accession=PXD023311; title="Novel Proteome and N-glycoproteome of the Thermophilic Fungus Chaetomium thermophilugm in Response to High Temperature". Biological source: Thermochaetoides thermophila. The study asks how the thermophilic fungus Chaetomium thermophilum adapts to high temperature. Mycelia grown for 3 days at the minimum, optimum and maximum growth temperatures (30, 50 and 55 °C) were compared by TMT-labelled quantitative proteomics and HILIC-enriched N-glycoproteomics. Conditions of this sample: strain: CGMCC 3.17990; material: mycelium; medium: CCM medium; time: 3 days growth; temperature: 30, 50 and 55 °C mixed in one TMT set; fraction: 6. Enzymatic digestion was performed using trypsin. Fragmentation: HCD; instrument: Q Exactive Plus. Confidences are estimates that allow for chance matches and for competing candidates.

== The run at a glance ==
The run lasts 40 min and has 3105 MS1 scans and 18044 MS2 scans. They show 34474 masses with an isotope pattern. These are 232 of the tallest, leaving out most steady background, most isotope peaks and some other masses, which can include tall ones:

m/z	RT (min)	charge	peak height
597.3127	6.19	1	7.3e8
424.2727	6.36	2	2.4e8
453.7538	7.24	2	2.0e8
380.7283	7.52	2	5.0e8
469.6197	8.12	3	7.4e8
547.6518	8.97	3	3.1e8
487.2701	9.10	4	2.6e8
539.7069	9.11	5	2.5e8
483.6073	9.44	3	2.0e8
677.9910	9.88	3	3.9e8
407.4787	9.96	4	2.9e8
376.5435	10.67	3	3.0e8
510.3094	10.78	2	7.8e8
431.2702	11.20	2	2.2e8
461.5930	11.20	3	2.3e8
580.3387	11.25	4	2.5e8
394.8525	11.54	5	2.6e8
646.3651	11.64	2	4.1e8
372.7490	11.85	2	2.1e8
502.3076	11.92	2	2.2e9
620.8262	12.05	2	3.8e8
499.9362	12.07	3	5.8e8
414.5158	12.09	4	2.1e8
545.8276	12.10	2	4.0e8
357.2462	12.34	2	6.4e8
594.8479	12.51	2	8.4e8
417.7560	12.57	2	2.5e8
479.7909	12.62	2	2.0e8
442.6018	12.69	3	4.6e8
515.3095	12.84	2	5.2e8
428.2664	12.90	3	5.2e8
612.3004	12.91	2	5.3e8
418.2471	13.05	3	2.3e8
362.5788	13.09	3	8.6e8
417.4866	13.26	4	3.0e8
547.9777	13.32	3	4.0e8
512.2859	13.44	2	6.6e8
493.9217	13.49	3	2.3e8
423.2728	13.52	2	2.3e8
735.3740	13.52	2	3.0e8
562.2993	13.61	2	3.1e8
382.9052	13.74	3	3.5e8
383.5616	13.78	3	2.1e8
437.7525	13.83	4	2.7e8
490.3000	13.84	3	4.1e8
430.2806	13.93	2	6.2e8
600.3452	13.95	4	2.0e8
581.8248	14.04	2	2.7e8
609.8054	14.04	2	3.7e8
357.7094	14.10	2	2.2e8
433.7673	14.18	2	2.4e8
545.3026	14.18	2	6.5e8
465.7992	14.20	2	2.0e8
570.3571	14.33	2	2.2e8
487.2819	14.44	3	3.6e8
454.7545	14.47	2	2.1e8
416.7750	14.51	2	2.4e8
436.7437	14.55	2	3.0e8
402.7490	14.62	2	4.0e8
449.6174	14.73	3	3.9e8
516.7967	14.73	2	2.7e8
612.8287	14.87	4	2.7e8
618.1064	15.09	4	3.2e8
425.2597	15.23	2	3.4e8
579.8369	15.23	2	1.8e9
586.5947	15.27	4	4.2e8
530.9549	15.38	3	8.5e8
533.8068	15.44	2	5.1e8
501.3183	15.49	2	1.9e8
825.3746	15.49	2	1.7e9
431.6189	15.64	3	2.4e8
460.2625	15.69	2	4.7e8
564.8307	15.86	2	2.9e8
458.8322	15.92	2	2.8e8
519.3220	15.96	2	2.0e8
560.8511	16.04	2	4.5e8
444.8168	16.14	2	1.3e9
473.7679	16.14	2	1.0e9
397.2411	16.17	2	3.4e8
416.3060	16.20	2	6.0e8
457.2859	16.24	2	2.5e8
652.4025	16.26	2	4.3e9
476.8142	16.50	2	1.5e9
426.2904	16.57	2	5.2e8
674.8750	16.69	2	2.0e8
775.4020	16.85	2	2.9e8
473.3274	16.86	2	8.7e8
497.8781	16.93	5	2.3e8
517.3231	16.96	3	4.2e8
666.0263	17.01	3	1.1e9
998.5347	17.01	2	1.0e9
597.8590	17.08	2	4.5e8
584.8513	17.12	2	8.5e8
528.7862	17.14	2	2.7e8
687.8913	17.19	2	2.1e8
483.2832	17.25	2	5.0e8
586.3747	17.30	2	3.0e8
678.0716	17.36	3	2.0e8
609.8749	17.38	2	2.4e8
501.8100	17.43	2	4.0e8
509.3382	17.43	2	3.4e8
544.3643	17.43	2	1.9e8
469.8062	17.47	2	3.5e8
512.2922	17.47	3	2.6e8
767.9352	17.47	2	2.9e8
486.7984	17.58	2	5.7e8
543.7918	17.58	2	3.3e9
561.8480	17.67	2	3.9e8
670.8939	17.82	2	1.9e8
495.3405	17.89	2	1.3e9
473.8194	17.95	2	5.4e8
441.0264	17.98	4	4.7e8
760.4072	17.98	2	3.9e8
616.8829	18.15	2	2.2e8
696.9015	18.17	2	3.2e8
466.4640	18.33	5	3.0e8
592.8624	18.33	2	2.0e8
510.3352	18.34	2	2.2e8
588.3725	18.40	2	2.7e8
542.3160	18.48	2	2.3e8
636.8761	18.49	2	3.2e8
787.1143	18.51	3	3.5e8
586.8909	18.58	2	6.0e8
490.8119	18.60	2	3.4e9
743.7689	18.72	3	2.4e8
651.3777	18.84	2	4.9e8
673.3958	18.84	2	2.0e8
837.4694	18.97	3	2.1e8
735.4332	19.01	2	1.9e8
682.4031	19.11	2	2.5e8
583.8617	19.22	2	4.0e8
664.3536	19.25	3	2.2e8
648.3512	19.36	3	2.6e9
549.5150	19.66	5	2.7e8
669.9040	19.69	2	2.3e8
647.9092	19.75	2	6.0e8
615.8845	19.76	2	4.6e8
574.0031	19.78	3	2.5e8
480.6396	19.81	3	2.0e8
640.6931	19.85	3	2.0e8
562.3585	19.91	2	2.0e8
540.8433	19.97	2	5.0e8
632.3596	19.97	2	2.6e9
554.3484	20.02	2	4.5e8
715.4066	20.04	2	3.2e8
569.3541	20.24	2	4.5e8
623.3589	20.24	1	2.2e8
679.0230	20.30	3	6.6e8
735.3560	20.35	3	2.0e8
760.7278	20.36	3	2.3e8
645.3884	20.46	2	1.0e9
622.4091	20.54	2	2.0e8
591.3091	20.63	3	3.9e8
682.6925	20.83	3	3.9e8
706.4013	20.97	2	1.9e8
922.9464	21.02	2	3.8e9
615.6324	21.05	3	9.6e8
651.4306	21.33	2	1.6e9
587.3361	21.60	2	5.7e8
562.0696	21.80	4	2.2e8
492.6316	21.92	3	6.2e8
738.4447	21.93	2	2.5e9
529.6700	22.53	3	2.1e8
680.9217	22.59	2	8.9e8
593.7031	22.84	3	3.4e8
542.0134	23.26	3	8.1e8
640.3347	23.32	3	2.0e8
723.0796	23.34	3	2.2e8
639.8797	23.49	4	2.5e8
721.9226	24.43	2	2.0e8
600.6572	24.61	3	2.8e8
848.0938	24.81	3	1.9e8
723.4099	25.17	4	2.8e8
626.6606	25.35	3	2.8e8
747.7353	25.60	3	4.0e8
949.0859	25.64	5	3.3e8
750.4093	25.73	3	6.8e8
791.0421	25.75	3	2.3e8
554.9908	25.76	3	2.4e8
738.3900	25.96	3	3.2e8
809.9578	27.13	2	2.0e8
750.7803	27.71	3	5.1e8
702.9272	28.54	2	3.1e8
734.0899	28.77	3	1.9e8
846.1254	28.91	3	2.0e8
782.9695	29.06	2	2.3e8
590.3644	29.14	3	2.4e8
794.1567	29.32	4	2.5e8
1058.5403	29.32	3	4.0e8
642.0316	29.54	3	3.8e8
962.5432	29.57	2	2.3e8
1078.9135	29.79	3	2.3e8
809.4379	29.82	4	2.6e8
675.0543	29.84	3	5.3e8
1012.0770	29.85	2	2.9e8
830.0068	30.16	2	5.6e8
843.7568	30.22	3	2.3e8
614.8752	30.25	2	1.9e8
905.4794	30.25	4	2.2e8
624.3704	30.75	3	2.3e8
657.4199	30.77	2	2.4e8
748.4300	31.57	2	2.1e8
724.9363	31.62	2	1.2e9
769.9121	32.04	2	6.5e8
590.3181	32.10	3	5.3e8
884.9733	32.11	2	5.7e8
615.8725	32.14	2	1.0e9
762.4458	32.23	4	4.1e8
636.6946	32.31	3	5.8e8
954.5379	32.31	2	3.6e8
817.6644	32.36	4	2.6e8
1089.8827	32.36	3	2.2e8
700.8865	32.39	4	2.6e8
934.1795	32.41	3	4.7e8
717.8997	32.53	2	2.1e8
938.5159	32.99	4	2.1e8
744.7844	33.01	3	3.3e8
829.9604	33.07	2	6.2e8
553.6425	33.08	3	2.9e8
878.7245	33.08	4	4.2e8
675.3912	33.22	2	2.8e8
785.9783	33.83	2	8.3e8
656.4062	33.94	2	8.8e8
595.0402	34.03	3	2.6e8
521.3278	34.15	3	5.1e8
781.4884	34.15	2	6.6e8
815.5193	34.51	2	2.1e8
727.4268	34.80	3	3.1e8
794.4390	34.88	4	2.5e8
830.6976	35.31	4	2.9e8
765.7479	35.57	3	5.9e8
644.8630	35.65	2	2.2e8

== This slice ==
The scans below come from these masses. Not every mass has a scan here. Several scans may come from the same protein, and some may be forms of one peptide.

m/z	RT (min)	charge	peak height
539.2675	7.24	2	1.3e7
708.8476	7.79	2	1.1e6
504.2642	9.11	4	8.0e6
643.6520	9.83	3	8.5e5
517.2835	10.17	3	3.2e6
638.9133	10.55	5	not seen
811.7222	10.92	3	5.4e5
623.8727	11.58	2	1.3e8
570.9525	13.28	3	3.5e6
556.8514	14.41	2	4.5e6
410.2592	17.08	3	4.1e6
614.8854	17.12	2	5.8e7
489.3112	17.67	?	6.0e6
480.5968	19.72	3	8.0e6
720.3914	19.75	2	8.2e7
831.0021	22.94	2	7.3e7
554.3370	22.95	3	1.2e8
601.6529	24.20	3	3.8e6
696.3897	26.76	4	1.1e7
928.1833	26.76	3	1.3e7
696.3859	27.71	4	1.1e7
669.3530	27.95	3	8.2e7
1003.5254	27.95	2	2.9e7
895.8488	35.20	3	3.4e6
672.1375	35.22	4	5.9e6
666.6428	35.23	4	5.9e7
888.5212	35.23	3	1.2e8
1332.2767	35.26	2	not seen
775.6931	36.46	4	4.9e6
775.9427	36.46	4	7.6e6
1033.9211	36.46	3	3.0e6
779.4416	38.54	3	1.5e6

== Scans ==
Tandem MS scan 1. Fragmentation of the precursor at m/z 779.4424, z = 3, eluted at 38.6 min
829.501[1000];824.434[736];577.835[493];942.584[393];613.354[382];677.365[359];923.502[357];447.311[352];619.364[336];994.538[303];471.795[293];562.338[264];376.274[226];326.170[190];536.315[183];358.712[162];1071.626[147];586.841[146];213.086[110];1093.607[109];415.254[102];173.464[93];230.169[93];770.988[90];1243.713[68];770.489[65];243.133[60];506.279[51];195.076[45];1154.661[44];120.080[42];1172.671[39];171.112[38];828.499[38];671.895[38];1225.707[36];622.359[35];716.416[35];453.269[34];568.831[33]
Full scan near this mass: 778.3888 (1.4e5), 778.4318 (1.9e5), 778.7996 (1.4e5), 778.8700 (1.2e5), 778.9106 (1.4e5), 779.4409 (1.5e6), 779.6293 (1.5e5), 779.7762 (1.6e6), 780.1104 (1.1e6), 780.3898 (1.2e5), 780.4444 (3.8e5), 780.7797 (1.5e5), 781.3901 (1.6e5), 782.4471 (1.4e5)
Interpretation: [TMT6plex]-FELPLLETAVAVFDDAK[TMT6plex] (near certain)
Matched peaks:
b5 829.501
y5 824.434
b6 942.584
y4 677.365
y6 923.502
y2 447.311
b3 619.364
y7 994.538
y3 562.338
y1 376.274
b7 1071.626
y8 1093.607
cleaved tag 230.169
b9 1243.713
int. EL 243.133
b2 506.279
b8-18 1154.661
immonium F 120.080
b8 1172.671
int. AV 171.112
b9-18 1225.707
b4 716.416
int. ELPL 453.269

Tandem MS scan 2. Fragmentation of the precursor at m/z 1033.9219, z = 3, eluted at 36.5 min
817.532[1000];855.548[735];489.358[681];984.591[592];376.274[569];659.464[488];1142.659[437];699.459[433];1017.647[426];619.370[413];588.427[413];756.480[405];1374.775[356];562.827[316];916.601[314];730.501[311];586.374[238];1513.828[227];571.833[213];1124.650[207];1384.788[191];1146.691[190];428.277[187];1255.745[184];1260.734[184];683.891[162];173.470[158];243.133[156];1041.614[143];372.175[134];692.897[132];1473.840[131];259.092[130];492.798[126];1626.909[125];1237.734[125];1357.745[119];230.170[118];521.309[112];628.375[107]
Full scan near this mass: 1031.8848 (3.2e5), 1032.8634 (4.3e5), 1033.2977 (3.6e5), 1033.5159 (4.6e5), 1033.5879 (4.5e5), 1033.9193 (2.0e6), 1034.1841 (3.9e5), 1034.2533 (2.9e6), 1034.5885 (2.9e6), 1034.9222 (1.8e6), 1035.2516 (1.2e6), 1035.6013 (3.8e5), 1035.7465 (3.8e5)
Interpretation: [TMT6plex]-LAATIGVEGTLEELVNNETVSAAVLK[TMT6plex] (near certain)
Matched peaks:
y6 817.532
b7 855.548
y2 489.358
b8 984.591
y1 376.274
y4 659.464
b10 1142.659
b5 699.459
y8 1017.647
y3 588.427
b6 756.480
y11 1374.775
y7 916.601
y5 730.501
b4 586.374
b13 1513.828
b10-18 1124.650
b12 1384.788
y9 1146.691
b11 1255.745
y10 1260.734
int. LE 243.133
b9 1041.614
int. LEE 372.175
y12 1473.840
int. EE 259.092
b14 1626.909
b11-18 1237.734
y11-17 1357.745
cleaved tag 230.170

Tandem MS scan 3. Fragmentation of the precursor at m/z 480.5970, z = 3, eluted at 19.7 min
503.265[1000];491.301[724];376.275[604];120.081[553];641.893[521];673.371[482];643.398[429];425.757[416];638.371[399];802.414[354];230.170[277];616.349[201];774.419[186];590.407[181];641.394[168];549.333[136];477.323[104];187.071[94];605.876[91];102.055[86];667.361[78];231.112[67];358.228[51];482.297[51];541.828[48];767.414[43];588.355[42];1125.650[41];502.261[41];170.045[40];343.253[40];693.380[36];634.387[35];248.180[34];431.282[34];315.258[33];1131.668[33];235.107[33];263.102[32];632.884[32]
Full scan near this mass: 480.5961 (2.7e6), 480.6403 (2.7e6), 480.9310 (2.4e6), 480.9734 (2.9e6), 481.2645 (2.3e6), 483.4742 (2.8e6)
Interpretation: [TMT6plex]-TGDIGEFDK[TMT6plex] (near certain)
Matched peaks:
b3 503.265
y2 491.301
y1 376.275
immonium F 120.081
b5 673.371
y3 638.371
b6 802.414
cleaved tag 230.170
b4 616.349
a6 774.419
int. GE 187.071
immonium E 102.055
y4 767.414
a4 588.355
int. FD-28 235.107
int. FD 263.102

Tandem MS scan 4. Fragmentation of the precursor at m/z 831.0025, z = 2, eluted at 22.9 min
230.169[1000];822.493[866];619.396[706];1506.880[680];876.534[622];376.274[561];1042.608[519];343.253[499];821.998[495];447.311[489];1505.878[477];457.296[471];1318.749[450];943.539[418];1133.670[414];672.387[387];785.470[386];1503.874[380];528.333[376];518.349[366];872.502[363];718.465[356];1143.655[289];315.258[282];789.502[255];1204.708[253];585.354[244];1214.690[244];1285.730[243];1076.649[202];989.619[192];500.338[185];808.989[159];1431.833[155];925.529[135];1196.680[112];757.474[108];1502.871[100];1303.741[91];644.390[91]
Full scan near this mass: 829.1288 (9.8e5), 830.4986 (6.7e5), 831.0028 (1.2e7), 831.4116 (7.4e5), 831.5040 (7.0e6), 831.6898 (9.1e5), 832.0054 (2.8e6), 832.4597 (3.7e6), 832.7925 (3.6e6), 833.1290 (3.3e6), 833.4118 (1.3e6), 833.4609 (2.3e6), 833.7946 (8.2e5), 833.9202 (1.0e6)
Interpretation: [TMT6plex]-LNAGSLSAVTAAK[TMT6plex] (near certain)
Matched peaks:
cleaved tag 230.169
precursor-17(2+) 822.493
y4 619.396
y7 876.534
y1 376.274
b9 1042.608
b1 343.253
precursor-18(2+) 821.998
y2 447.311
b2 457.296
y12 1318.749
b8 943.539
y10 1133.670
b5 672.387
b6 785.470
b3 528.333
y3 518.349
b7 872.502
y5 718.465
b10 1143.655
a1 315.258
y6 789.502
y11 1204.708
b4 585.354
b11 1214.690
b12 1285.730
y9 1076.649
y8 989.619
a3 500.338
b8-18 925.529
b11-18 1196.680
a6 757.474
a5 644.390

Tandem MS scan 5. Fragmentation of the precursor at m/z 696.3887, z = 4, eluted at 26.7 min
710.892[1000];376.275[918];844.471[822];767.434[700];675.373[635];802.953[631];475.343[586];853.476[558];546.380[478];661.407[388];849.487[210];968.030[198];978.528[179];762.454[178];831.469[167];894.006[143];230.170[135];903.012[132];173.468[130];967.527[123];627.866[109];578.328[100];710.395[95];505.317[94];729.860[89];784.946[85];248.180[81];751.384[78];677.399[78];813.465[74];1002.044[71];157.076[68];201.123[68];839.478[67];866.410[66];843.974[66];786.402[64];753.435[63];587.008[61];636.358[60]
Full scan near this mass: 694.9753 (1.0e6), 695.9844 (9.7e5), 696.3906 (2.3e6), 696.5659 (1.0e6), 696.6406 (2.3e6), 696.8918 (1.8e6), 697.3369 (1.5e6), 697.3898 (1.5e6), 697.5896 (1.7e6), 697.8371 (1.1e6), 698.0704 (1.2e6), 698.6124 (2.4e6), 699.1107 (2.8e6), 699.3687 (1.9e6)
Interpretation: [TMT6plex]-TFVRPIYAGN[Deamidated]AIATVESTDAVK[TMT6plex] (likely)
Matched peaks:
b11(2+) 710.892
y1 376.275
b14-18(2+) 844.471
b12(2+) 767.434
b10(2+) 675.373
b13(2+) 802.953
y2 475.343
b14(2+) 853.476
y3 546.380
y4 661.407
y6 849.487
b16(2+) M+1 968.030
y7 978.528
y5 762.454
y6-18 831.469
b15-18(2+) 894.006
cleaved tag 230.170
b15(2+) 903.012
b16(2+) 967.527
b17-18(2+) 1002.044
int. TV 201.123

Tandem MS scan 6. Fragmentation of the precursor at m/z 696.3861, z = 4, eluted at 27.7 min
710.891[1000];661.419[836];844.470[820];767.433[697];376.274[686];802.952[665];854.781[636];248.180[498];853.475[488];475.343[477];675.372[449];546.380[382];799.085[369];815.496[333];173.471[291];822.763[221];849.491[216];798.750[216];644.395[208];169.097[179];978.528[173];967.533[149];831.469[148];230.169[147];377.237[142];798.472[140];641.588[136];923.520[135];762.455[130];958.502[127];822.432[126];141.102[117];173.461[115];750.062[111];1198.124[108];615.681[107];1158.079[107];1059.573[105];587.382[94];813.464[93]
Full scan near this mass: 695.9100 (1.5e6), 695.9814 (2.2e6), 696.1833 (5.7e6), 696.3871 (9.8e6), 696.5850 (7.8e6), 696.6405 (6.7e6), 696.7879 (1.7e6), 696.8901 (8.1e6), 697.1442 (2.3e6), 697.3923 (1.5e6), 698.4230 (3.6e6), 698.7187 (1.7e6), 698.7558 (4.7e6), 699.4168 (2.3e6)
Interpretation: [TMT6plex]-TFVRPIYAGN[Deamidated]AIATVESTDAVK[TMT6plex] (very likely)
Matched peaks:
b11(2+) 710.891
b14-18(2+) 844.470
b12(2+) 767.433
y1 376.274
b13(2+) 802.952
b14(2+) 853.475
y2 475.343
b10(2+) 675.372
y3 546.380
y6 849.491
y7 978.528
b16(2+) 967.533
y6-18 831.469
cleaved tag 230.169
y5 762.455

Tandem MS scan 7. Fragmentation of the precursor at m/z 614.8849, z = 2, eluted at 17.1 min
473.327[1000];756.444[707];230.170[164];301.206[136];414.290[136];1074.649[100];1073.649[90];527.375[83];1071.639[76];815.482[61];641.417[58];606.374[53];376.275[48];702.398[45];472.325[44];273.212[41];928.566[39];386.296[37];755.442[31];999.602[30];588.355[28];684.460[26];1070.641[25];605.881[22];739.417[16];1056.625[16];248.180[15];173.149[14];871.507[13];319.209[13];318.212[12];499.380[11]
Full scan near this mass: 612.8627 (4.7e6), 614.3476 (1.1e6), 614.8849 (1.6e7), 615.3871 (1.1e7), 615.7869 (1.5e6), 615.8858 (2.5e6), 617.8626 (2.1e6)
Interpretation: [TMT6plex]-AILNDPK[TMT6plex] (near certain)
Matched peaks:
y2 473.327
b5 756.444
cleaved tag 230.170
b1 301.206
b2 414.290
b3 527.375
y5 815.482
b4 641.417
precursor-17(2+) 606.374
y1 376.275
y4 702.398
a1 273.212
y6 928.566
a2 386.296
y3 588.355
precursor-18(2+) 605.881
b5-17 739.417
a3 499.380

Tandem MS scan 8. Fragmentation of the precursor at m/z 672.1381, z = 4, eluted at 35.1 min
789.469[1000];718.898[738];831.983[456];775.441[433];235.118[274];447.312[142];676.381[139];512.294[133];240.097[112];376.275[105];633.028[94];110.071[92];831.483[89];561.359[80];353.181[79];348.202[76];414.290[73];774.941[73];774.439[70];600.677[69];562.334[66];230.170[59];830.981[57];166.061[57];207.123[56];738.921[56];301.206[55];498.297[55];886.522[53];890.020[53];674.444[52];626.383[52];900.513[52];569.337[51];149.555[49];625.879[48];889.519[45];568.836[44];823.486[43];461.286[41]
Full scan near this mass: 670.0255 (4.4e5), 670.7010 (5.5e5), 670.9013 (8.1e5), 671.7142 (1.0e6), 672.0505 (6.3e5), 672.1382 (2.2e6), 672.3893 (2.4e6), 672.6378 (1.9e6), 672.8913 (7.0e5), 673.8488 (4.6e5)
Interpretation: unidentified

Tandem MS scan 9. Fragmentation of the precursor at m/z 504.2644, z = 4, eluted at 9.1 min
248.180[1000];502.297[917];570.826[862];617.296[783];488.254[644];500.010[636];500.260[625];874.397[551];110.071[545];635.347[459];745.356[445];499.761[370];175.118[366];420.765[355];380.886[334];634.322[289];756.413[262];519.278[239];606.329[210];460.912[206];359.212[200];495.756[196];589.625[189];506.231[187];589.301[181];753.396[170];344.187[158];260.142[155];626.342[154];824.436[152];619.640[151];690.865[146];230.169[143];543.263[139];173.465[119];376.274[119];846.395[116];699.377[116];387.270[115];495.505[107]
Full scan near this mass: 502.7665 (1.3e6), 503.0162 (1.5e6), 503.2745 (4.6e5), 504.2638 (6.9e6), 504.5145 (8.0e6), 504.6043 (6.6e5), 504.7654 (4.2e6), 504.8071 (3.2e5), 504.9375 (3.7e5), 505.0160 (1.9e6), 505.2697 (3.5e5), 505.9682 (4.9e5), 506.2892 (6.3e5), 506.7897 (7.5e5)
Interpretation: [TMT6plex]-EETK[TMT6plex]GESGSC[Carbamidomethyl]DK[TMT6plex] (toss-up)
Matched peaks:
b5(2+) 502.297
b2 488.254
precursor-17(4+) 500.010
precursor-17(4+) M+1 500.260
precursor-18(4+) 499.761
b1 359.212
y7(2+) 506.231
b3 589.301
cleaved tag 230.169
y1 376.274

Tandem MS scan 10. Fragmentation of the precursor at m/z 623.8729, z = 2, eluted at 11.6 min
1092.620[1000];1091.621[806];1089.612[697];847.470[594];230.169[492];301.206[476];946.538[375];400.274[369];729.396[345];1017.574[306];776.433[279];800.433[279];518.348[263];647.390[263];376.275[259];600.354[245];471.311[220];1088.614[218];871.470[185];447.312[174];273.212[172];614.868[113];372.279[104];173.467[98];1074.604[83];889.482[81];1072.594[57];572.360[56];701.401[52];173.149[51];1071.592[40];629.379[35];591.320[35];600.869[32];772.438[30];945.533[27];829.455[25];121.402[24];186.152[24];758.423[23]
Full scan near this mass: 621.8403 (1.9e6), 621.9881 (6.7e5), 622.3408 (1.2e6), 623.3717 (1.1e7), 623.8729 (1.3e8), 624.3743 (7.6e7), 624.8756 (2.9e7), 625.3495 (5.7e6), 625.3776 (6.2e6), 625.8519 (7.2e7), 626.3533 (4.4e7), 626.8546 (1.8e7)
Interpretation: [TMT6plex]-AVAEEAAK[TMT6plex] (near certain)
Matched peaks:
y6 847.470
cleaved tag 230.169
b1 301.206
y7 946.538
b2 400.274
b5 729.396
y5 776.433
b6 800.433
y3 518.348
y4 647.390
y1 376.275
b4 600.354
b3 471.311
b7 871.470
y2 447.312
a1 273.212
precursor-18(2+) 614.868
a2 372.279
a4 572.360
a5 701.401
y4-18 629.379
a6 772.438
y6-18 829.455
y5-18 758.423

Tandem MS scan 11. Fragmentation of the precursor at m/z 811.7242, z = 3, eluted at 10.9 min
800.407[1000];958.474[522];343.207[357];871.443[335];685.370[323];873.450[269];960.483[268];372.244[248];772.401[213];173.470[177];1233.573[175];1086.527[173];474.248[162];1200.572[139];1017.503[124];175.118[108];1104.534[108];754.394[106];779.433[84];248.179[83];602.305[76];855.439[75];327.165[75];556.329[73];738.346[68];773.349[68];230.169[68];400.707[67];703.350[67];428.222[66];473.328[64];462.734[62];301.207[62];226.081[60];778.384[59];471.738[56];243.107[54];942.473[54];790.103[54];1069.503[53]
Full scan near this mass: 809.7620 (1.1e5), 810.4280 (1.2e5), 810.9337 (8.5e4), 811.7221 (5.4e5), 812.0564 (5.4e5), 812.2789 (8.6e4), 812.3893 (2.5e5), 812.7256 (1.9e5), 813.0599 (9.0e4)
Interpretation: [TMT6plex]-AAPSESTSGSENQSAPTQMPAR (near certain)
Matched peaks:
y7 800.407
y9 958.474
y3 343.207
y8 871.443
b5 685.370
b7 873.450
b8 960.483
b2 372.244
b6 772.401
b11 1233.573
y10 1086.527
y4 474.248
y11 1200.572
b9 1017.503
y1 175.118
b10 1104.534
b6-18 754.394
y5 602.305
b7-18 855.439
int. PTQ 327.165
b4 556.329
cleaved tag 230.169
y7(2+) 400.707
y6 703.350
b1 301.207
int. NQ 243.107
b8-18 942.473
y10-17 1069.503

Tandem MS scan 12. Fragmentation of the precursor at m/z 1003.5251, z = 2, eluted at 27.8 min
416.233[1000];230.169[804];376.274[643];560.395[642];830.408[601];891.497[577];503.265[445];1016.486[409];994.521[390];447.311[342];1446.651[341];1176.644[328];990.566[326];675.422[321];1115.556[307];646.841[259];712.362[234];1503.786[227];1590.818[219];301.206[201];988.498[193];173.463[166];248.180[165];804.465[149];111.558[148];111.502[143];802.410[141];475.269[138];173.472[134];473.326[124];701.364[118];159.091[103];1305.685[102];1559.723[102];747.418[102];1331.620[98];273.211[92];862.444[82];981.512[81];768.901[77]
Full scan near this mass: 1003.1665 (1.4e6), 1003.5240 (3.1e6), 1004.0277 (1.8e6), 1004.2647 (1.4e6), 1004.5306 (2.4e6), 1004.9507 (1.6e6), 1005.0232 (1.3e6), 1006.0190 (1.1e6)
Interpretation: [TMT6plex]-ADSPTEWVSEDLAK[TMT6plex] (near certain)
Matched peaks:
b2 416.233
cleaved tag 230.169
y1 376.274
y3 560.395
b6 830.408
y6 891.497
b3 503.265
b7 1016.486
precursor-18(2+) 994.521
y2 447.311
b11 1446.651
y8 1176.644
y7 990.566
y4 675.422
b8 1115.556
y11 1503.786
y12 1590.818
b1 301.206
y5 804.465
a6 802.410
a3 475.269
b5 701.364
immonium W 159.091
y9 1305.685
b10 1331.620
a1 273.211

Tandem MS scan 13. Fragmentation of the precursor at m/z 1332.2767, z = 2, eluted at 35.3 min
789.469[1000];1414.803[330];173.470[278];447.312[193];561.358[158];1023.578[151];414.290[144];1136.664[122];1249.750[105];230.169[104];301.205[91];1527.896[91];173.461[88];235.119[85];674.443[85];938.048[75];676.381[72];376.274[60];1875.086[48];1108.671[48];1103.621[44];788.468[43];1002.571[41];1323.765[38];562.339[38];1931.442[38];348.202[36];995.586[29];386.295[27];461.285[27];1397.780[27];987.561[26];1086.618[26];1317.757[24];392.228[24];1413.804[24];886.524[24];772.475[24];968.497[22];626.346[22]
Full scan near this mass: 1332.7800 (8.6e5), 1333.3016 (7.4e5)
Interpretation: [TMT6plex]-AIFLDPHLLPTLTNVLNDAK[TMT6plex] (near certain)
Matched peaks:
b5 789.469
y11 1414.803
y2 447.312
b3 561.358
b7 1023.578
b2 414.290
b8 1136.664
b9 1249.750
cleaved tag 230.169
b1 301.205
y12 1527.896
int. PH 235.119
b4 674.443
b15(2+) 938.048
y4 676.381
y1 376.274
b15 1875.086
a8 1108.671
y8 1103.621
y7 1002.571
precursor-17(2+) 1323.765
y3 562.339
int. PHL 348.202
a7 995.586
a2 386.295
int. PHLL 461.285
y11-17 1397.780
y10 1317.757
b6 886.524
int. PTLTNV 626.346

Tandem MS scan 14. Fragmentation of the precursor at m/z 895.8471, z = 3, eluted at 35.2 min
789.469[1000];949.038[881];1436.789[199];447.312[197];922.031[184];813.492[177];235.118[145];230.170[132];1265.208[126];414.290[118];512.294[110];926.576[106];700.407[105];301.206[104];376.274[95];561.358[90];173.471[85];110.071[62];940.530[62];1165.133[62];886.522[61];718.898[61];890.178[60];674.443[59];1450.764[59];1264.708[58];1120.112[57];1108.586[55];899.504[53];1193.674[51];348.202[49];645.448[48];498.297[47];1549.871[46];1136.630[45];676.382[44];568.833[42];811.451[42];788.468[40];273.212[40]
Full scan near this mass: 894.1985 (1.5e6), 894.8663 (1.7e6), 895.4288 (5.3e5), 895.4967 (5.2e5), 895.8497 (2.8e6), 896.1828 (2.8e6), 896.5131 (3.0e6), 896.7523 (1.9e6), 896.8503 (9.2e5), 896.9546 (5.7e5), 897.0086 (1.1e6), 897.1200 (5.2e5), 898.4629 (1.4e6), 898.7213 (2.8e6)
Against scan 13, the neutral mass is about 21.98 Da heavier. Recurring here: that scan's b1, b2, b3, b4, b5, b6, y1 and y2. Shifted by that mass: scan 13's y11 to 1436.789, y12 to 1549.871.
Interpretation: [TMT6plex]-AIFLDPHLLPTLTNVLNDAK[TMT6plex] plus a sodium ion in place of a proton (+21.982 Da), site not determined (very likely)
Matched peaks:
b5 789.469
y15(2+) 949.038
y11 1436.789
y2 447.312
int. PH 235.118
cleaved tag 230.170
b2 414.290
b7(2+) 512.294
b1 301.206
y1 376.274
b3 561.358
immonium H 110.071
y15-17(2+) 940.530
b6 886.522
y11(2+) 718.898
precursor-17(3+) 890.178
b4 674.443
b18(2+) 1120.112
y8-17 1108.586
int. PHL 348.202
y12 1549.871
y18(2+) 1136.630
b8(2+) 568.833
y5 811.451
a1 273.212

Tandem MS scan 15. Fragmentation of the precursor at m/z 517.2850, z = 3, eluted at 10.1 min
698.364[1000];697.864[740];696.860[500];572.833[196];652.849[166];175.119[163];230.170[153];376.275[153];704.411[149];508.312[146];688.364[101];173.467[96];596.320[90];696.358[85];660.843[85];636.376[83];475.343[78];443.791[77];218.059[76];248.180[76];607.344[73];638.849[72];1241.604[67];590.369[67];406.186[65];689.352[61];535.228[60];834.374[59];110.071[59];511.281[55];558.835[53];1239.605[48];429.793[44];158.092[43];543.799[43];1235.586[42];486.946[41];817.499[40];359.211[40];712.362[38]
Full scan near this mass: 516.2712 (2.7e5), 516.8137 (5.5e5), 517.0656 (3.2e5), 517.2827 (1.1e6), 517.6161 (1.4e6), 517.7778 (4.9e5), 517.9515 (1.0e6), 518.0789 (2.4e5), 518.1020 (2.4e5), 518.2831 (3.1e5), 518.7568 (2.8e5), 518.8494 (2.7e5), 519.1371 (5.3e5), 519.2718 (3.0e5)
Interpretation: [TMT6plex]-EK[TMT6plex]GLEEC[Carbamidomethyl]AR (near certain)
Matched peaks:
b6(2+) 572.833
b7(2+) 652.849
y1 175.119
cleaved tag 230.170
b5(2+) 508.312
b8(2+) 688.364
y8(2+) 596.320
b4(2+) 443.791
y3 406.186
y4 535.228
y7 834.374
precursor-18(3+) 511.281
y1-17 158.092
b1 359.211

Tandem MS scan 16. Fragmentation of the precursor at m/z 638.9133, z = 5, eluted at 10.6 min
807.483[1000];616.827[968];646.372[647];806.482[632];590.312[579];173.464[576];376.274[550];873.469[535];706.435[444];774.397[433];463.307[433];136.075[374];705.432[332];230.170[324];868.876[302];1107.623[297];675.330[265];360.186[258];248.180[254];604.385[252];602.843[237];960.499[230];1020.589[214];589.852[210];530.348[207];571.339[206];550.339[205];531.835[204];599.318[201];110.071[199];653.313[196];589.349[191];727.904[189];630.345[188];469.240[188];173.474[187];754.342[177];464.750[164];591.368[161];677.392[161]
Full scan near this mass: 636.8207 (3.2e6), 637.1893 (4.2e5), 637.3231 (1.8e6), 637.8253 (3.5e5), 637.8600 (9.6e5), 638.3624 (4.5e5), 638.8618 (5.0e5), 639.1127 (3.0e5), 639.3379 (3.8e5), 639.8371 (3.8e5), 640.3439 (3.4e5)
Interpretation: [TMT6plex]-GPGVHHNFDDSDNDYNDNK[TMT6plex]QSK[TMT6plex] (near certain)
Matched peaks:
y7(2+) 646.372
y1 376.274
y2 463.307
immonium Y 136.075
cleaved tag 230.170
b14(2+) 868.876
y6(2+) M+1 589.852
y5(2+) 531.835
immonium H 110.071
b10(2+) 653.313
y6(2+) 589.349
y8(2+) 727.904
b12(2+) 754.342
b7(2+) 464.750
y3 591.368
b5 677.392

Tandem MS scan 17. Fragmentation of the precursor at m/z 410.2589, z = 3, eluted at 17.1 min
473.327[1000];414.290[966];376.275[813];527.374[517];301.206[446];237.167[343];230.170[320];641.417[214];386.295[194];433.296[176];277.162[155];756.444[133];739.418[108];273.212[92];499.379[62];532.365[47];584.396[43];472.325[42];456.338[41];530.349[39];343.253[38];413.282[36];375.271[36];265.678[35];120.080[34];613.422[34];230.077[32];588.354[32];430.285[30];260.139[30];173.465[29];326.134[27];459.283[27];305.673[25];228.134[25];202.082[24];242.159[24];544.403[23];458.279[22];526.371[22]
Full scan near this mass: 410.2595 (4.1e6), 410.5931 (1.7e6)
Same neutral mass as scan 7, at another charge and at about the same time. Shared peaks include that scan's b1, b2, b3, b4, b5, y1, y2 and y3.
Interpretation: [TMT6plex]-AILNDPK[TMT6plex] (near certain)
Matched peaks:
y2 473.327
b2 414.290
y1 376.275
b3 527.374
b1 301.206
y2(2+) 237.167
cleaved tag 230.170
b4 641.417
a2 386.295
b5 756.444
b5-17 739.418
a1 273.212
a3 499.379
a4 613.422
int. ND 230.077
y3 588.354
int. LN 228.134
int. ND-28 202.082

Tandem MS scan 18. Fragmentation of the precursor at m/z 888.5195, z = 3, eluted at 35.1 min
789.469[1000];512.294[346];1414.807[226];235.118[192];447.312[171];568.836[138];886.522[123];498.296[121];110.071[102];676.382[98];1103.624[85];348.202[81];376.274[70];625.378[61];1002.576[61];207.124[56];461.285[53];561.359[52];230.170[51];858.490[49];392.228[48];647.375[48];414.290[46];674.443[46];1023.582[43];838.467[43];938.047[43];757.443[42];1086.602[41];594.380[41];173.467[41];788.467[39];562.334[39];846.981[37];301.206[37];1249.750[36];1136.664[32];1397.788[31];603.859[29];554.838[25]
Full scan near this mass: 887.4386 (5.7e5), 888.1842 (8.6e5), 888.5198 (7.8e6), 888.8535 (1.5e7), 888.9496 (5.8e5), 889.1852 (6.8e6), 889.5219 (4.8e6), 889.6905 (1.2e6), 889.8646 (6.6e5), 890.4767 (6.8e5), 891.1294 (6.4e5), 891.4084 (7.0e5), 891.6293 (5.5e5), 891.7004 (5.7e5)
Same neutral mass as scan 13, in a different charge state and at about the same time. Shared peaks include scan 13's b15(2+), y1, y2, y3, y4, y7, y8 and y11.
Interpretation: [TMT6plex]-AIFLDPHLLPTLTNVLNDAK[TMT6plex] (near certain)
Matched peaks:
b5 789.469
b7(2+) 512.294
y11 1414.807
int. PH 235.118
y2 447.312
b8(2+) 568.836
b6 886.522
immonium H 110.071
y4 676.382
y8 1103.624
int. PHL 348.202
y1 376.274
b9(2+) 625.378
y7 1002.576
int. PH-28 207.124
int. PHLL 461.285
b3 561.359
cleaved tag 230.170
b2 414.290
b4 674.443
b7 1023.582
b15(2+) 938.047
y8-17 1086.602
y3 562.334
b1 301.206
b9 1249.750
b8 1136.664
y11-17 1397.788

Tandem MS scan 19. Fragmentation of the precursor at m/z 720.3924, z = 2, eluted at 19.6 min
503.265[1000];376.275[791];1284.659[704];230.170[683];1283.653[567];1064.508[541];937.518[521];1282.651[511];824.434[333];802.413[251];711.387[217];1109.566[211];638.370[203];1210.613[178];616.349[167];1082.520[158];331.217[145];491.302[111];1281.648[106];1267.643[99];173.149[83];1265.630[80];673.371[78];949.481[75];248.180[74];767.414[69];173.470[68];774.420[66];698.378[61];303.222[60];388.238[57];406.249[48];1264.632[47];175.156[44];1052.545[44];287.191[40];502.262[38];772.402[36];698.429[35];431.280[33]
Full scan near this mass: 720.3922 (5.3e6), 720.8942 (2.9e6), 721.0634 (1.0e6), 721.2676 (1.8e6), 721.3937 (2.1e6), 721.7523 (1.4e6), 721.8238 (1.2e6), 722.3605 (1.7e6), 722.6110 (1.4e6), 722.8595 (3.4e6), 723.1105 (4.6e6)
Same neutral mass as scan 3, in a different charge state and at about the same time. The peaks in common include that scan's b3, b4, b5, b6, y1, y2, y3 and y4.
Interpretation: [TMT6plex]-TGDIGEFDK[TMT6plex] (near certain)
Matched peaks:
b3 503.265
y1 376.275
cleaved tag 230.170
b8 1064.508
y6 937.518
y5 824.434
b6 802.413
precursor-18(2+) 711.387
y8 1109.566
y3 638.370
b4 616.349
b1 331.217
y2 491.302
b5 673.371
b7 949.481
y4 767.414
a6 774.420
a1 303.222
b2 388.238
y7 1052.545

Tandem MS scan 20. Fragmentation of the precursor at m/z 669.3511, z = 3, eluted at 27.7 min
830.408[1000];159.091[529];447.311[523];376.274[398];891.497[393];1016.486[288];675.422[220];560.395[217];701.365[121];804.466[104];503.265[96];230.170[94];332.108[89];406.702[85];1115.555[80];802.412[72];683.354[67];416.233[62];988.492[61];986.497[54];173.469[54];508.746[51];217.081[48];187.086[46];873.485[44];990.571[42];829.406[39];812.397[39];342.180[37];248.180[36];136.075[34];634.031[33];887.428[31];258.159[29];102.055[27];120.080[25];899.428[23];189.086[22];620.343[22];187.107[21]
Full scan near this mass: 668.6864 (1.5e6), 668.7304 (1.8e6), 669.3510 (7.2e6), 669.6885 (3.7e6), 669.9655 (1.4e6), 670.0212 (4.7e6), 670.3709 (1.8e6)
The same neutral mass as scan 12, at another charge and at about the same time. Recurring here: scan 12's b8, y1, y2, y3, y4, y5, y6 and y7.
Interpretation: [TMT6plex]-ADSPTEWVSEDLAK[TMT6plex] (near certain)
Matched peaks:
b6 830.408
immonium W 159.091
y2 447.311
y1 376.274
y6 891.497
b7 1016.486
y4 675.422
y3 560.395
b5 701.365
y5 804.466
b3 503.265
cleaved tag 230.170
int. SED 332.108
b8 1115.555
a6 802.412
b5-18 683.354
b2 416.233
a7 988.492
int. SE 217.081
y6-18 873.485
y7 990.571
b6-18 812.397
immonium E 102.055
int. SE-28 189.086
int. VS 187.107

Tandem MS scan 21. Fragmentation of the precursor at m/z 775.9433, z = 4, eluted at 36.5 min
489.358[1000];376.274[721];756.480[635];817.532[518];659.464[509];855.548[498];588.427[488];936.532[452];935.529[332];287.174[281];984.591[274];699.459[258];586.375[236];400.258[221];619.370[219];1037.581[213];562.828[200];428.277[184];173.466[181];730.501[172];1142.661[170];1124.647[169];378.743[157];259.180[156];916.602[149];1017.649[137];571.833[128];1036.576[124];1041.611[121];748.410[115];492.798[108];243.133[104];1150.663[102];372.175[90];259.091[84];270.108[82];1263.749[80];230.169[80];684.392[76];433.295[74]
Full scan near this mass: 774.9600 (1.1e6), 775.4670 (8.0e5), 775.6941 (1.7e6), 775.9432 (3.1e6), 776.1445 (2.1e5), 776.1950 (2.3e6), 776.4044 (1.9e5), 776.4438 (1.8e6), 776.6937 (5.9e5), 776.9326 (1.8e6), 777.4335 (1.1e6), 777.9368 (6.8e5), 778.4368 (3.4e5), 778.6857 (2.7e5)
Interpretation: [TMT6plex]-LAATIGVEGTLEELVNNETVSAAVLK[TMT6plex] selected as M+1 (very likely)
Matched peaks:
y2 489.358
y1 376.274
b6 756.480
y6 817.532
y4 659.464
b7 855.548
y3 588.427
b8 984.591
b5 699.459
b4 586.375
y5 730.501
b10 1142.661
b10-18 1124.647
y7 916.602
y8 1017.649
b9 1041.611
int. LE 243.133
int. LEE 372.175
int. EE 259.091
cleaved tag 230.169

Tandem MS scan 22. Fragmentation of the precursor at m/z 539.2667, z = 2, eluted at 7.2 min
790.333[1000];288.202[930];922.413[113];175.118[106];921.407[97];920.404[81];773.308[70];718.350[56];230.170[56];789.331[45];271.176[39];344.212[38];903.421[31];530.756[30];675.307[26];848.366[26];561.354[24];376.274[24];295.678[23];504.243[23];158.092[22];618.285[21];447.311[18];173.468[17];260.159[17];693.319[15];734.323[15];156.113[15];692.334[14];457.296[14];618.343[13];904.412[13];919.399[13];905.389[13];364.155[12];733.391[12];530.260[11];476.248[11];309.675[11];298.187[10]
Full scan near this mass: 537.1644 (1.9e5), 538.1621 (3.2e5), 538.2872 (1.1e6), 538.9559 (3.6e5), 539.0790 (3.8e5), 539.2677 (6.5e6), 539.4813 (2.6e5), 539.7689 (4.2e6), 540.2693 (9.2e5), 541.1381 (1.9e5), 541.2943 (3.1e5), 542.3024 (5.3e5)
Interpretation: [TMT6plex]-NC[Carbamidomethyl]NGDIR (near certain)
Matched peaks:
b5 790.333
y2 288.202
y1 175.118
b5-17 773.308
cleaved tag 230.170
y2-17 271.176
b1 344.212
b6 903.421
precursor-17(2+) 530.756
b4 675.307
b2 504.243
y1-17 158.092
b3 618.285
y6 734.323
precursor-18(2+) 530.260
a2 476.248

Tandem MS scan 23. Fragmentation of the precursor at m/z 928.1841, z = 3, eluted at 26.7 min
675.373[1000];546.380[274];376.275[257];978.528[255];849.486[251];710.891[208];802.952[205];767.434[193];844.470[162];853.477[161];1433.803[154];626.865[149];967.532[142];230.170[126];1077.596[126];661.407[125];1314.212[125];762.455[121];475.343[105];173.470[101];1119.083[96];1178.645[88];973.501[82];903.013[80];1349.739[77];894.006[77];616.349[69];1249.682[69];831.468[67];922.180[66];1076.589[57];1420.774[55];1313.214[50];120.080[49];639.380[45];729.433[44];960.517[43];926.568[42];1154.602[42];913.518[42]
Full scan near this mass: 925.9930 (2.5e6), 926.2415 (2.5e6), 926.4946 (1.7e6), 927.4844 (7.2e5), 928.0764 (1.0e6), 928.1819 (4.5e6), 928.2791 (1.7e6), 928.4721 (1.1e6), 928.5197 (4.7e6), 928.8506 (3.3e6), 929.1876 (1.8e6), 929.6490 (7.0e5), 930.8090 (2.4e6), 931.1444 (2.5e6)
The same neutral mass as scan 6, in a different charge state. The peaks in common include that scan's b14(2+), b16(2+), y1, y2, y3, y5, y6 and y7.
Interpretation: [TMT6plex]-TFVRPIYAGN[Deamidated]AIATVESTDAVK[TMT6plex] (very likely)
Matched peaks:
b10(2+) 675.373
y3 546.380
y1 376.275
y7 978.528
y6 849.486
b11(2+) 710.891
b13(2+) 802.952
b12(2+) 767.434
b14-18(2+) 844.470
b14(2+) 853.477
y12 1433.803
b16(2+) 967.532
cleaved tag 230.170
y8 1077.596
y4 661.407
y5 762.455
y2 475.343
b19(2+) 1119.083
y9 1178.645
b15(2+) 903.013
b10 1349.739
b15-18(2+) 894.006
y10 1249.682
y6-18 831.468
precursor-18(3+) 922.180
b11 1420.774
immonium F 120.080
y7-18 960.517
b6-17 926.568
b20(2+) 1154.602

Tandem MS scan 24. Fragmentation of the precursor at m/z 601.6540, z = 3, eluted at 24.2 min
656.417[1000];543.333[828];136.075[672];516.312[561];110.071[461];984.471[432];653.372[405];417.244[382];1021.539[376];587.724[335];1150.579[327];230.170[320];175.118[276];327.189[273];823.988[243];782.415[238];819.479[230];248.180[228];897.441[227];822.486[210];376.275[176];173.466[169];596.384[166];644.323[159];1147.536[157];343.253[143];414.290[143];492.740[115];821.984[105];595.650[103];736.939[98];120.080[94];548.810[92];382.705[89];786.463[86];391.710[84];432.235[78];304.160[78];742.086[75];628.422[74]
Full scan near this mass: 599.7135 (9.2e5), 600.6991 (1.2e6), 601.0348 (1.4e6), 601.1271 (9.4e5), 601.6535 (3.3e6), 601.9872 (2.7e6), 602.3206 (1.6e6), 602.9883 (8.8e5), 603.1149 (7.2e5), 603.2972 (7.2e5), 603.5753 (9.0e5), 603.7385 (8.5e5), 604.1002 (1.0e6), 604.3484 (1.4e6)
Interpretation: [TMT6plex]-LAELYSDEHVLER (near certain)
Matched peaks:
b4 656.417
b3 543.333
immonium Y 136.075
y4 516.312
immonium H 110.071
y8 984.471
y5 653.372
y3 417.244
b7 1021.539
b8 1150.579
cleaved tag 230.170
y1 175.118
y5(2+) 327.189
y6 782.415
b5 819.479
y7 897.441
b9(2+) 644.323
y9 1147.536
b1 343.253
b2 414.290
y8(2+) 492.740
precursor-18(3+) 595.650
y6-18(2+) 382.705
y6(2+) 391.710
y2 304.160
a4 628.422

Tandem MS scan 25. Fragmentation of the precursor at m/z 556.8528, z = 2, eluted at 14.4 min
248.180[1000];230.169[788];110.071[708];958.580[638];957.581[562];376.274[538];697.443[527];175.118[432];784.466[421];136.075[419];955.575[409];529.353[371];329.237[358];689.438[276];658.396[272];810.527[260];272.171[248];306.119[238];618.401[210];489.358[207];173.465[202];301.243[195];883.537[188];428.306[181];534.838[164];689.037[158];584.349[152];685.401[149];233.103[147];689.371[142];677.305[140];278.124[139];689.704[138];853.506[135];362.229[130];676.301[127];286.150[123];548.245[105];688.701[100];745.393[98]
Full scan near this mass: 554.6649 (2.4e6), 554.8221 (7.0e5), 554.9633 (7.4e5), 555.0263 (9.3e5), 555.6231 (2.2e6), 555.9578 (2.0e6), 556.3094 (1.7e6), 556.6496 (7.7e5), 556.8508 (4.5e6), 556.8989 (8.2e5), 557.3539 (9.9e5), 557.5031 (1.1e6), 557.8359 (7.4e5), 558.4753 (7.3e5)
Interpretation: [TMT6plex]-VVTPAIQR (near certain)
Matched peaks:
cleaved tag 230.169
b5 697.443
y1 175.118
y7 784.466
b3 529.353
b1 329.237
b6 810.527
a1 301.243
b2 428.306
y5 584.349
y6 685.401
y2-17 286.150

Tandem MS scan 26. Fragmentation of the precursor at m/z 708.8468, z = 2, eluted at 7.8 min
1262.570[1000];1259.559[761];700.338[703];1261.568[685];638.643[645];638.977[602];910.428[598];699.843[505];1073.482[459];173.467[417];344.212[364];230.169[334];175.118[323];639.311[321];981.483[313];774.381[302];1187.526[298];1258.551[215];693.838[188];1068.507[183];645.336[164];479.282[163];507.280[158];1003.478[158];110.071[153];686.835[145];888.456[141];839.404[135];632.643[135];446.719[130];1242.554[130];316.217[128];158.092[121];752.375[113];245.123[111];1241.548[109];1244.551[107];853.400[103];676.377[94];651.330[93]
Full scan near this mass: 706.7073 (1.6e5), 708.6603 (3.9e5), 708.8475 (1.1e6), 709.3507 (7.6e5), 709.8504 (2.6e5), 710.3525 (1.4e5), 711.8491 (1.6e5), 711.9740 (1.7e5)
Interpretation: [TMT6plex]-NYGSTSAASSSR (near certain)
Matched peaks:
precursor-17(2+) 700.338
y10 910.428
precursor-18(2+) 699.843
y11 1073.482
b1 344.212
cleaved tag 230.169
y1 175.118
b8 981.483
b9 1068.507
a2 479.282
b2 507.280
b6 839.404
a1 316.217
y1-17 158.092
b5 752.375
y2-17 245.123
y9 853.400
b4 651.330

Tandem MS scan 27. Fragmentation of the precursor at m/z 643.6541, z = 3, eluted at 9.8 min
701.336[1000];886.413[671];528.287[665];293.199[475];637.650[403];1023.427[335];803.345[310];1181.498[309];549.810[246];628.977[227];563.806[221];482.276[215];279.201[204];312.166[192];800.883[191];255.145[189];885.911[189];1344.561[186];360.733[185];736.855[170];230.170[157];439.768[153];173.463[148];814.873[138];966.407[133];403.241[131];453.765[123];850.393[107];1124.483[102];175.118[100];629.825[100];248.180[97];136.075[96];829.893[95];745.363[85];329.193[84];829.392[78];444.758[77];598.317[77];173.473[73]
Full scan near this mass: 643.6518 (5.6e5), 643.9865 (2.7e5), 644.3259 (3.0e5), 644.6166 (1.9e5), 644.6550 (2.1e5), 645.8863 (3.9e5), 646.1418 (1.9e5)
Interpretation: unidentified

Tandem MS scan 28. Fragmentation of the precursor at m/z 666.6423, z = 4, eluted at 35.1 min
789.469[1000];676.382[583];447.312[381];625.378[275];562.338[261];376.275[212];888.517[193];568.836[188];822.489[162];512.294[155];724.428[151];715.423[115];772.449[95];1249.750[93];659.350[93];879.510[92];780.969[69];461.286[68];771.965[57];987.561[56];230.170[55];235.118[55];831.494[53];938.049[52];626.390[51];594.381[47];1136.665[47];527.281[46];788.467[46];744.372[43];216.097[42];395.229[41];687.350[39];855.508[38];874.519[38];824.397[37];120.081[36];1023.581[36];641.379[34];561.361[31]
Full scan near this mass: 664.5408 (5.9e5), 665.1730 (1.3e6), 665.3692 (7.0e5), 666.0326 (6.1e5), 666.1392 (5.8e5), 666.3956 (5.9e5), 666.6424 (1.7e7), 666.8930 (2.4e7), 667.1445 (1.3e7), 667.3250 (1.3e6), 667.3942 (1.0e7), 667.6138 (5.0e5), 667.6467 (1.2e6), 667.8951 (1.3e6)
Same neutral mass as scan 13, at another charge and at about the same time. Shared peaks include scan 13's b7, b8, b9, b15(2+), y1, y2, y3 and y4.
Interpretation: [TMT6plex]-AIFLDPHLLPTLTNVLNDAK[TMT6plex] (near certain)
Matched peaks:
b5 789.469
y4 676.382
y2 447.312
b9(2+) 625.378
y3 562.338
y1 376.275
b14(2+) 888.517
b8(2+) 568.836
b13-18(2+) 822.489
b7(2+) 512.294
b11(2+) 724.428
b11-18(2+) 715.423
b9 1249.750
y4-17 659.350
b14-18(2+) 879.510
b12(2+) 780.969
int. PHLL 461.286
b12-18(2+) 771.965
cleaved tag 230.170
int. PH 235.118
b13(2+) 831.494
b15(2+) 938.049
b8 1136.665
int. PTLTN 527.281
int. TN 216.097
immonium F 120.081
b7 1023.581
b3 561.361

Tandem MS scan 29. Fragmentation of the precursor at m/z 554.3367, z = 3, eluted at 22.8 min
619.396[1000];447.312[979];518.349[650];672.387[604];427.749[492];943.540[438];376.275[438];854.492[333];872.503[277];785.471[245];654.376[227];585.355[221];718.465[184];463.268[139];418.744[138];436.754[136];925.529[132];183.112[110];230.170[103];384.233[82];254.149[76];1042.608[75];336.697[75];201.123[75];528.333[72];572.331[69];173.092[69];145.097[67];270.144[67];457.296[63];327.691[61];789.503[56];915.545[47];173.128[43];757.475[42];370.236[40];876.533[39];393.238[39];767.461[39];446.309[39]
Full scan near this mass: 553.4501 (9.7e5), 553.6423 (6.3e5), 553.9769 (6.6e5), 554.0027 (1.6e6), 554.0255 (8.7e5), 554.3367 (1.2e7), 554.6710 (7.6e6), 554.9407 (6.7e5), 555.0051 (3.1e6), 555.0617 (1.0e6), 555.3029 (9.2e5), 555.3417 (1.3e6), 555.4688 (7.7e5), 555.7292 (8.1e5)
Same neutral mass as scan 4, in a different charge state and at about the same time. The peaks in common include that scan's b9, y1, y2, y3, y4, y5, y6 and y7.
Interpretation: [TMT6plex]-LNAGSLSAVTAAK[TMT6plex] (near certain)
Matched peaks:
y4 619.396
y2 447.312
y3 518.349
b5 672.387
b8 943.540
y1 376.275
b7-18 854.492
b7 872.503
b6 785.471
b5-18 654.376
b4 585.355
y5 718.465
b8-18 925.529
int. SL-18 183.112
cleaved tag 230.170
b9 1042.608
int. SL 201.123
b3 528.333
int. TA 173.092
int. TA-28 145.097
b2 457.296
y6 789.503
a8 915.545
int. SL-28 173.128
a6 757.475
y7 876.533
b6-18 767.461

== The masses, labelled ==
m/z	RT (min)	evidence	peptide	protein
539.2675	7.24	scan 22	[TMT6plex]-NC[Carbamidomethyl]NGDIR	AMP-dependent synthetase/ligase domain-containing protein (G0S3P9)
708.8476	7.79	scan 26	[TMT6plex]-NYGSTSAASSSR	Calcineurin-like phosphoesterase domain-containing protein (G0SI65)
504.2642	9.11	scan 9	[TMT6plex]-EETK[TMT6plex]GESGSC[Carbamidomethyl]DK[TMT6plex] (only a guess)	Protein phosphatase 2C homolog 2 (G0SD91), if the peptide is right
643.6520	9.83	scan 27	no label	-
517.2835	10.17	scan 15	[TMT6plex]-EK[TMT6plex]GLEEC[Carbamidomethyl]AR	Uncharacterized protein (G0SDK2)
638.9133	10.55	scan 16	[TMT6plex]-GPGVHHNFDDSDNDYNDNK[TMT6plex]QSK[TMT6plex]	Protein phosphatase 2C homolog 2 (G0SD91)
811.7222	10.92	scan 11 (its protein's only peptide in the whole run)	[TMT6plex]-AAPSESTSGSENQSAPTQMPAR	C2H2-type transcription factor MSN2 (G0S0A8) (rests on one peptide)
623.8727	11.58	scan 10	[TMT6plex]-AVAEEAAK[TMT6plex]	Probable electron transfer flavoprotein subunit alpha (G0S648)
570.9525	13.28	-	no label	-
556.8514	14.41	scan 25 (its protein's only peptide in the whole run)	[TMT6plex]-VVTPAIQR	Hypercellular protein hypA-like protein (G0S7H7) (rests on one peptide)
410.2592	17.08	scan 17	[TMT6plex]-AILNDPK[TMT6plex]	Protein phosphatase 2C homolog 2 (G0SD91)
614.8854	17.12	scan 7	[TMT6plex]-AILNDPK[TMT6plex]	Protein phosphatase 2C homolog 2 (G0SD91)
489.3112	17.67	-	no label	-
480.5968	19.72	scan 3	[TMT6plex]-TGDIGEFDK[TMT6plex]	AMP-dependent synthetase/ligase domain-containing protein (G0S3P9)
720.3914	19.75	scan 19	[TMT6plex]-TGDIGEFDK[TMT6plex]	AMP-dependent synthetase/ligase domain-containing protein (G0S3P9)
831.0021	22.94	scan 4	[TMT6plex]-LNAGSLSAVTAAK[TMT6plex]	Probable electron transfer flavoprotein subunit alpha (G0S648)
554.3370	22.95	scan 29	[TMT6plex]-LNAGSLSAVTAAK[TMT6plex]	Probable electron transfer flavoprotein subunit alpha (G0S648)
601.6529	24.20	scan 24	[TMT6plex]-LAELYSDEHVLER	Uncharacterized protein (G0SDK2)
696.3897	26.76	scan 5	[TMT6plex]-TFVRPIYAGN[Deamidated]AIATVESTDAVK[TMT6plex] (uncertain)	Probable electron transfer flavoprotein subunit alpha (G0S648), if the peptide is right
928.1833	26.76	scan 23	[TMT6plex]-TFVRPIYAGN[Deamidated]AIATVESTDAVK[TMT6plex]	Probable electron transfer flavoprotein subunit alpha (G0S648)
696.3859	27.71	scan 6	[TMT6plex]-TFVRPIYAGN[Deamidated]AIATVESTDAVK[TMT6plex]	Probable electron transfer flavoprotein subunit alpha (G0S648)
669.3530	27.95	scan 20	[TMT6plex]-ADSPTEWVSEDLAK[TMT6plex]	Probable electron transfer flavoprotein subunit alpha (G0S648)
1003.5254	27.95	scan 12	[TMT6plex]-ADSPTEWVSEDLAK[TMT6plex]	Probable electron transfer flavoprotein subunit alpha (G0S648)
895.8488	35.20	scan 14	[TMT6plex]-AIFLDPHLLPTLTNVLNDAK[TMT6plex] plus a sodium ion in place of a proton (+21.982 Da), site not determined	AMP-dependent synthetase/ligase domain-containing protein (G0S3P9)
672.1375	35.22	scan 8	no label	-
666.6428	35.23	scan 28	[TMT6plex]-AIFLDPHLLPTLTNVLNDAK[TMT6plex]	AMP-dependent synthetase/ligase domain-containing protein (G0S3P9)
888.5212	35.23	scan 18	[TMT6plex]-AIFLDPHLLPTLTNVLNDAK[TMT6plex]	AMP-dependent synthetase/ligase domain-containing protein (G0S3P9)
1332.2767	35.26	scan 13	[TMT6plex]-AIFLDPHLLPTLTNVLNDAK[TMT6plex]	AMP-dependent synthetase/ligase domain-containing protein (G0S3P9)
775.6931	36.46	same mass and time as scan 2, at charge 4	[TMT6plex]-LAATIGVEGTLEELVNNETVSAAVLK[TMT6plex]	AMP-dependent synthetase/ligase domain-containing protein (G0S3P9)
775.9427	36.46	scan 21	[TMT6plex]-LAATIGVEGTLEELVNNETVSAAVLK[TMT6plex] selected as M+1	AMP-dependent synthetase/ligase domain-containing protein (G0S3P9)
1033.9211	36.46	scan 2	[TMT6plex]-LAATIGVEGTLEELVNNETVSAAVLK[TMT6plex]	AMP-dependent synthetase/ligase domain-containing protein (G0S3P9)
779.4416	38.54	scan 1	[TMT6plex]-FELPLLETAVAVFDDAK[TMT6plex]	Calcineurin-like phosphoesterase domain-containing protein (G0SI65)

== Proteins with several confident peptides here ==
- Scans 1 and 26: 2 peptides of Calcineurin-like phosphoesterase domain-containing protein (CTHT_0074670, G0SI65, Chaetomium thermophilum). These scans cover residues 55-66 and 311-327 of its 612 residues.
- Scans 2, 3, 13, 14, 18, 19, 21, 22 and 28: 4 peptides of AMP-dependent synthetase/ligase domain-containing protein (CTHT_0030170, G0S3P9, Chaetomium thermophilum). These scans cover residues 187-206, 345-351, 536-544 and 609-634 of its 694 residues.
- Scans 4, 6, 10, 12, 20, 23 and 29: 4 peptides of Probable electron transfer flavoprotein subunit alpha (CTHT_0034170, G0S648, Chaetomium thermophilum). These scans cover residues 50-62, 79-86, 160-181 and 210-223 of its 353 residues. Scan 5 may belong here too.
- Scans 7, 16 and 17: 2 peptides of Protein phosphatase 2C homolog 2 (CTHT_0050940, G0SD91, Chaetomium thermophilum). These scans cover residues 112-118 and 329-350 of its 437 residues. Scan 9 may belong here too.
- Scans 15 and 24: 2 peptides of Uncharacterized protein (CTHT_0052080, G0SDK2, Chaetomium thermophilum). These scans cover residues 233-245 and 429-437 of its 453 residues.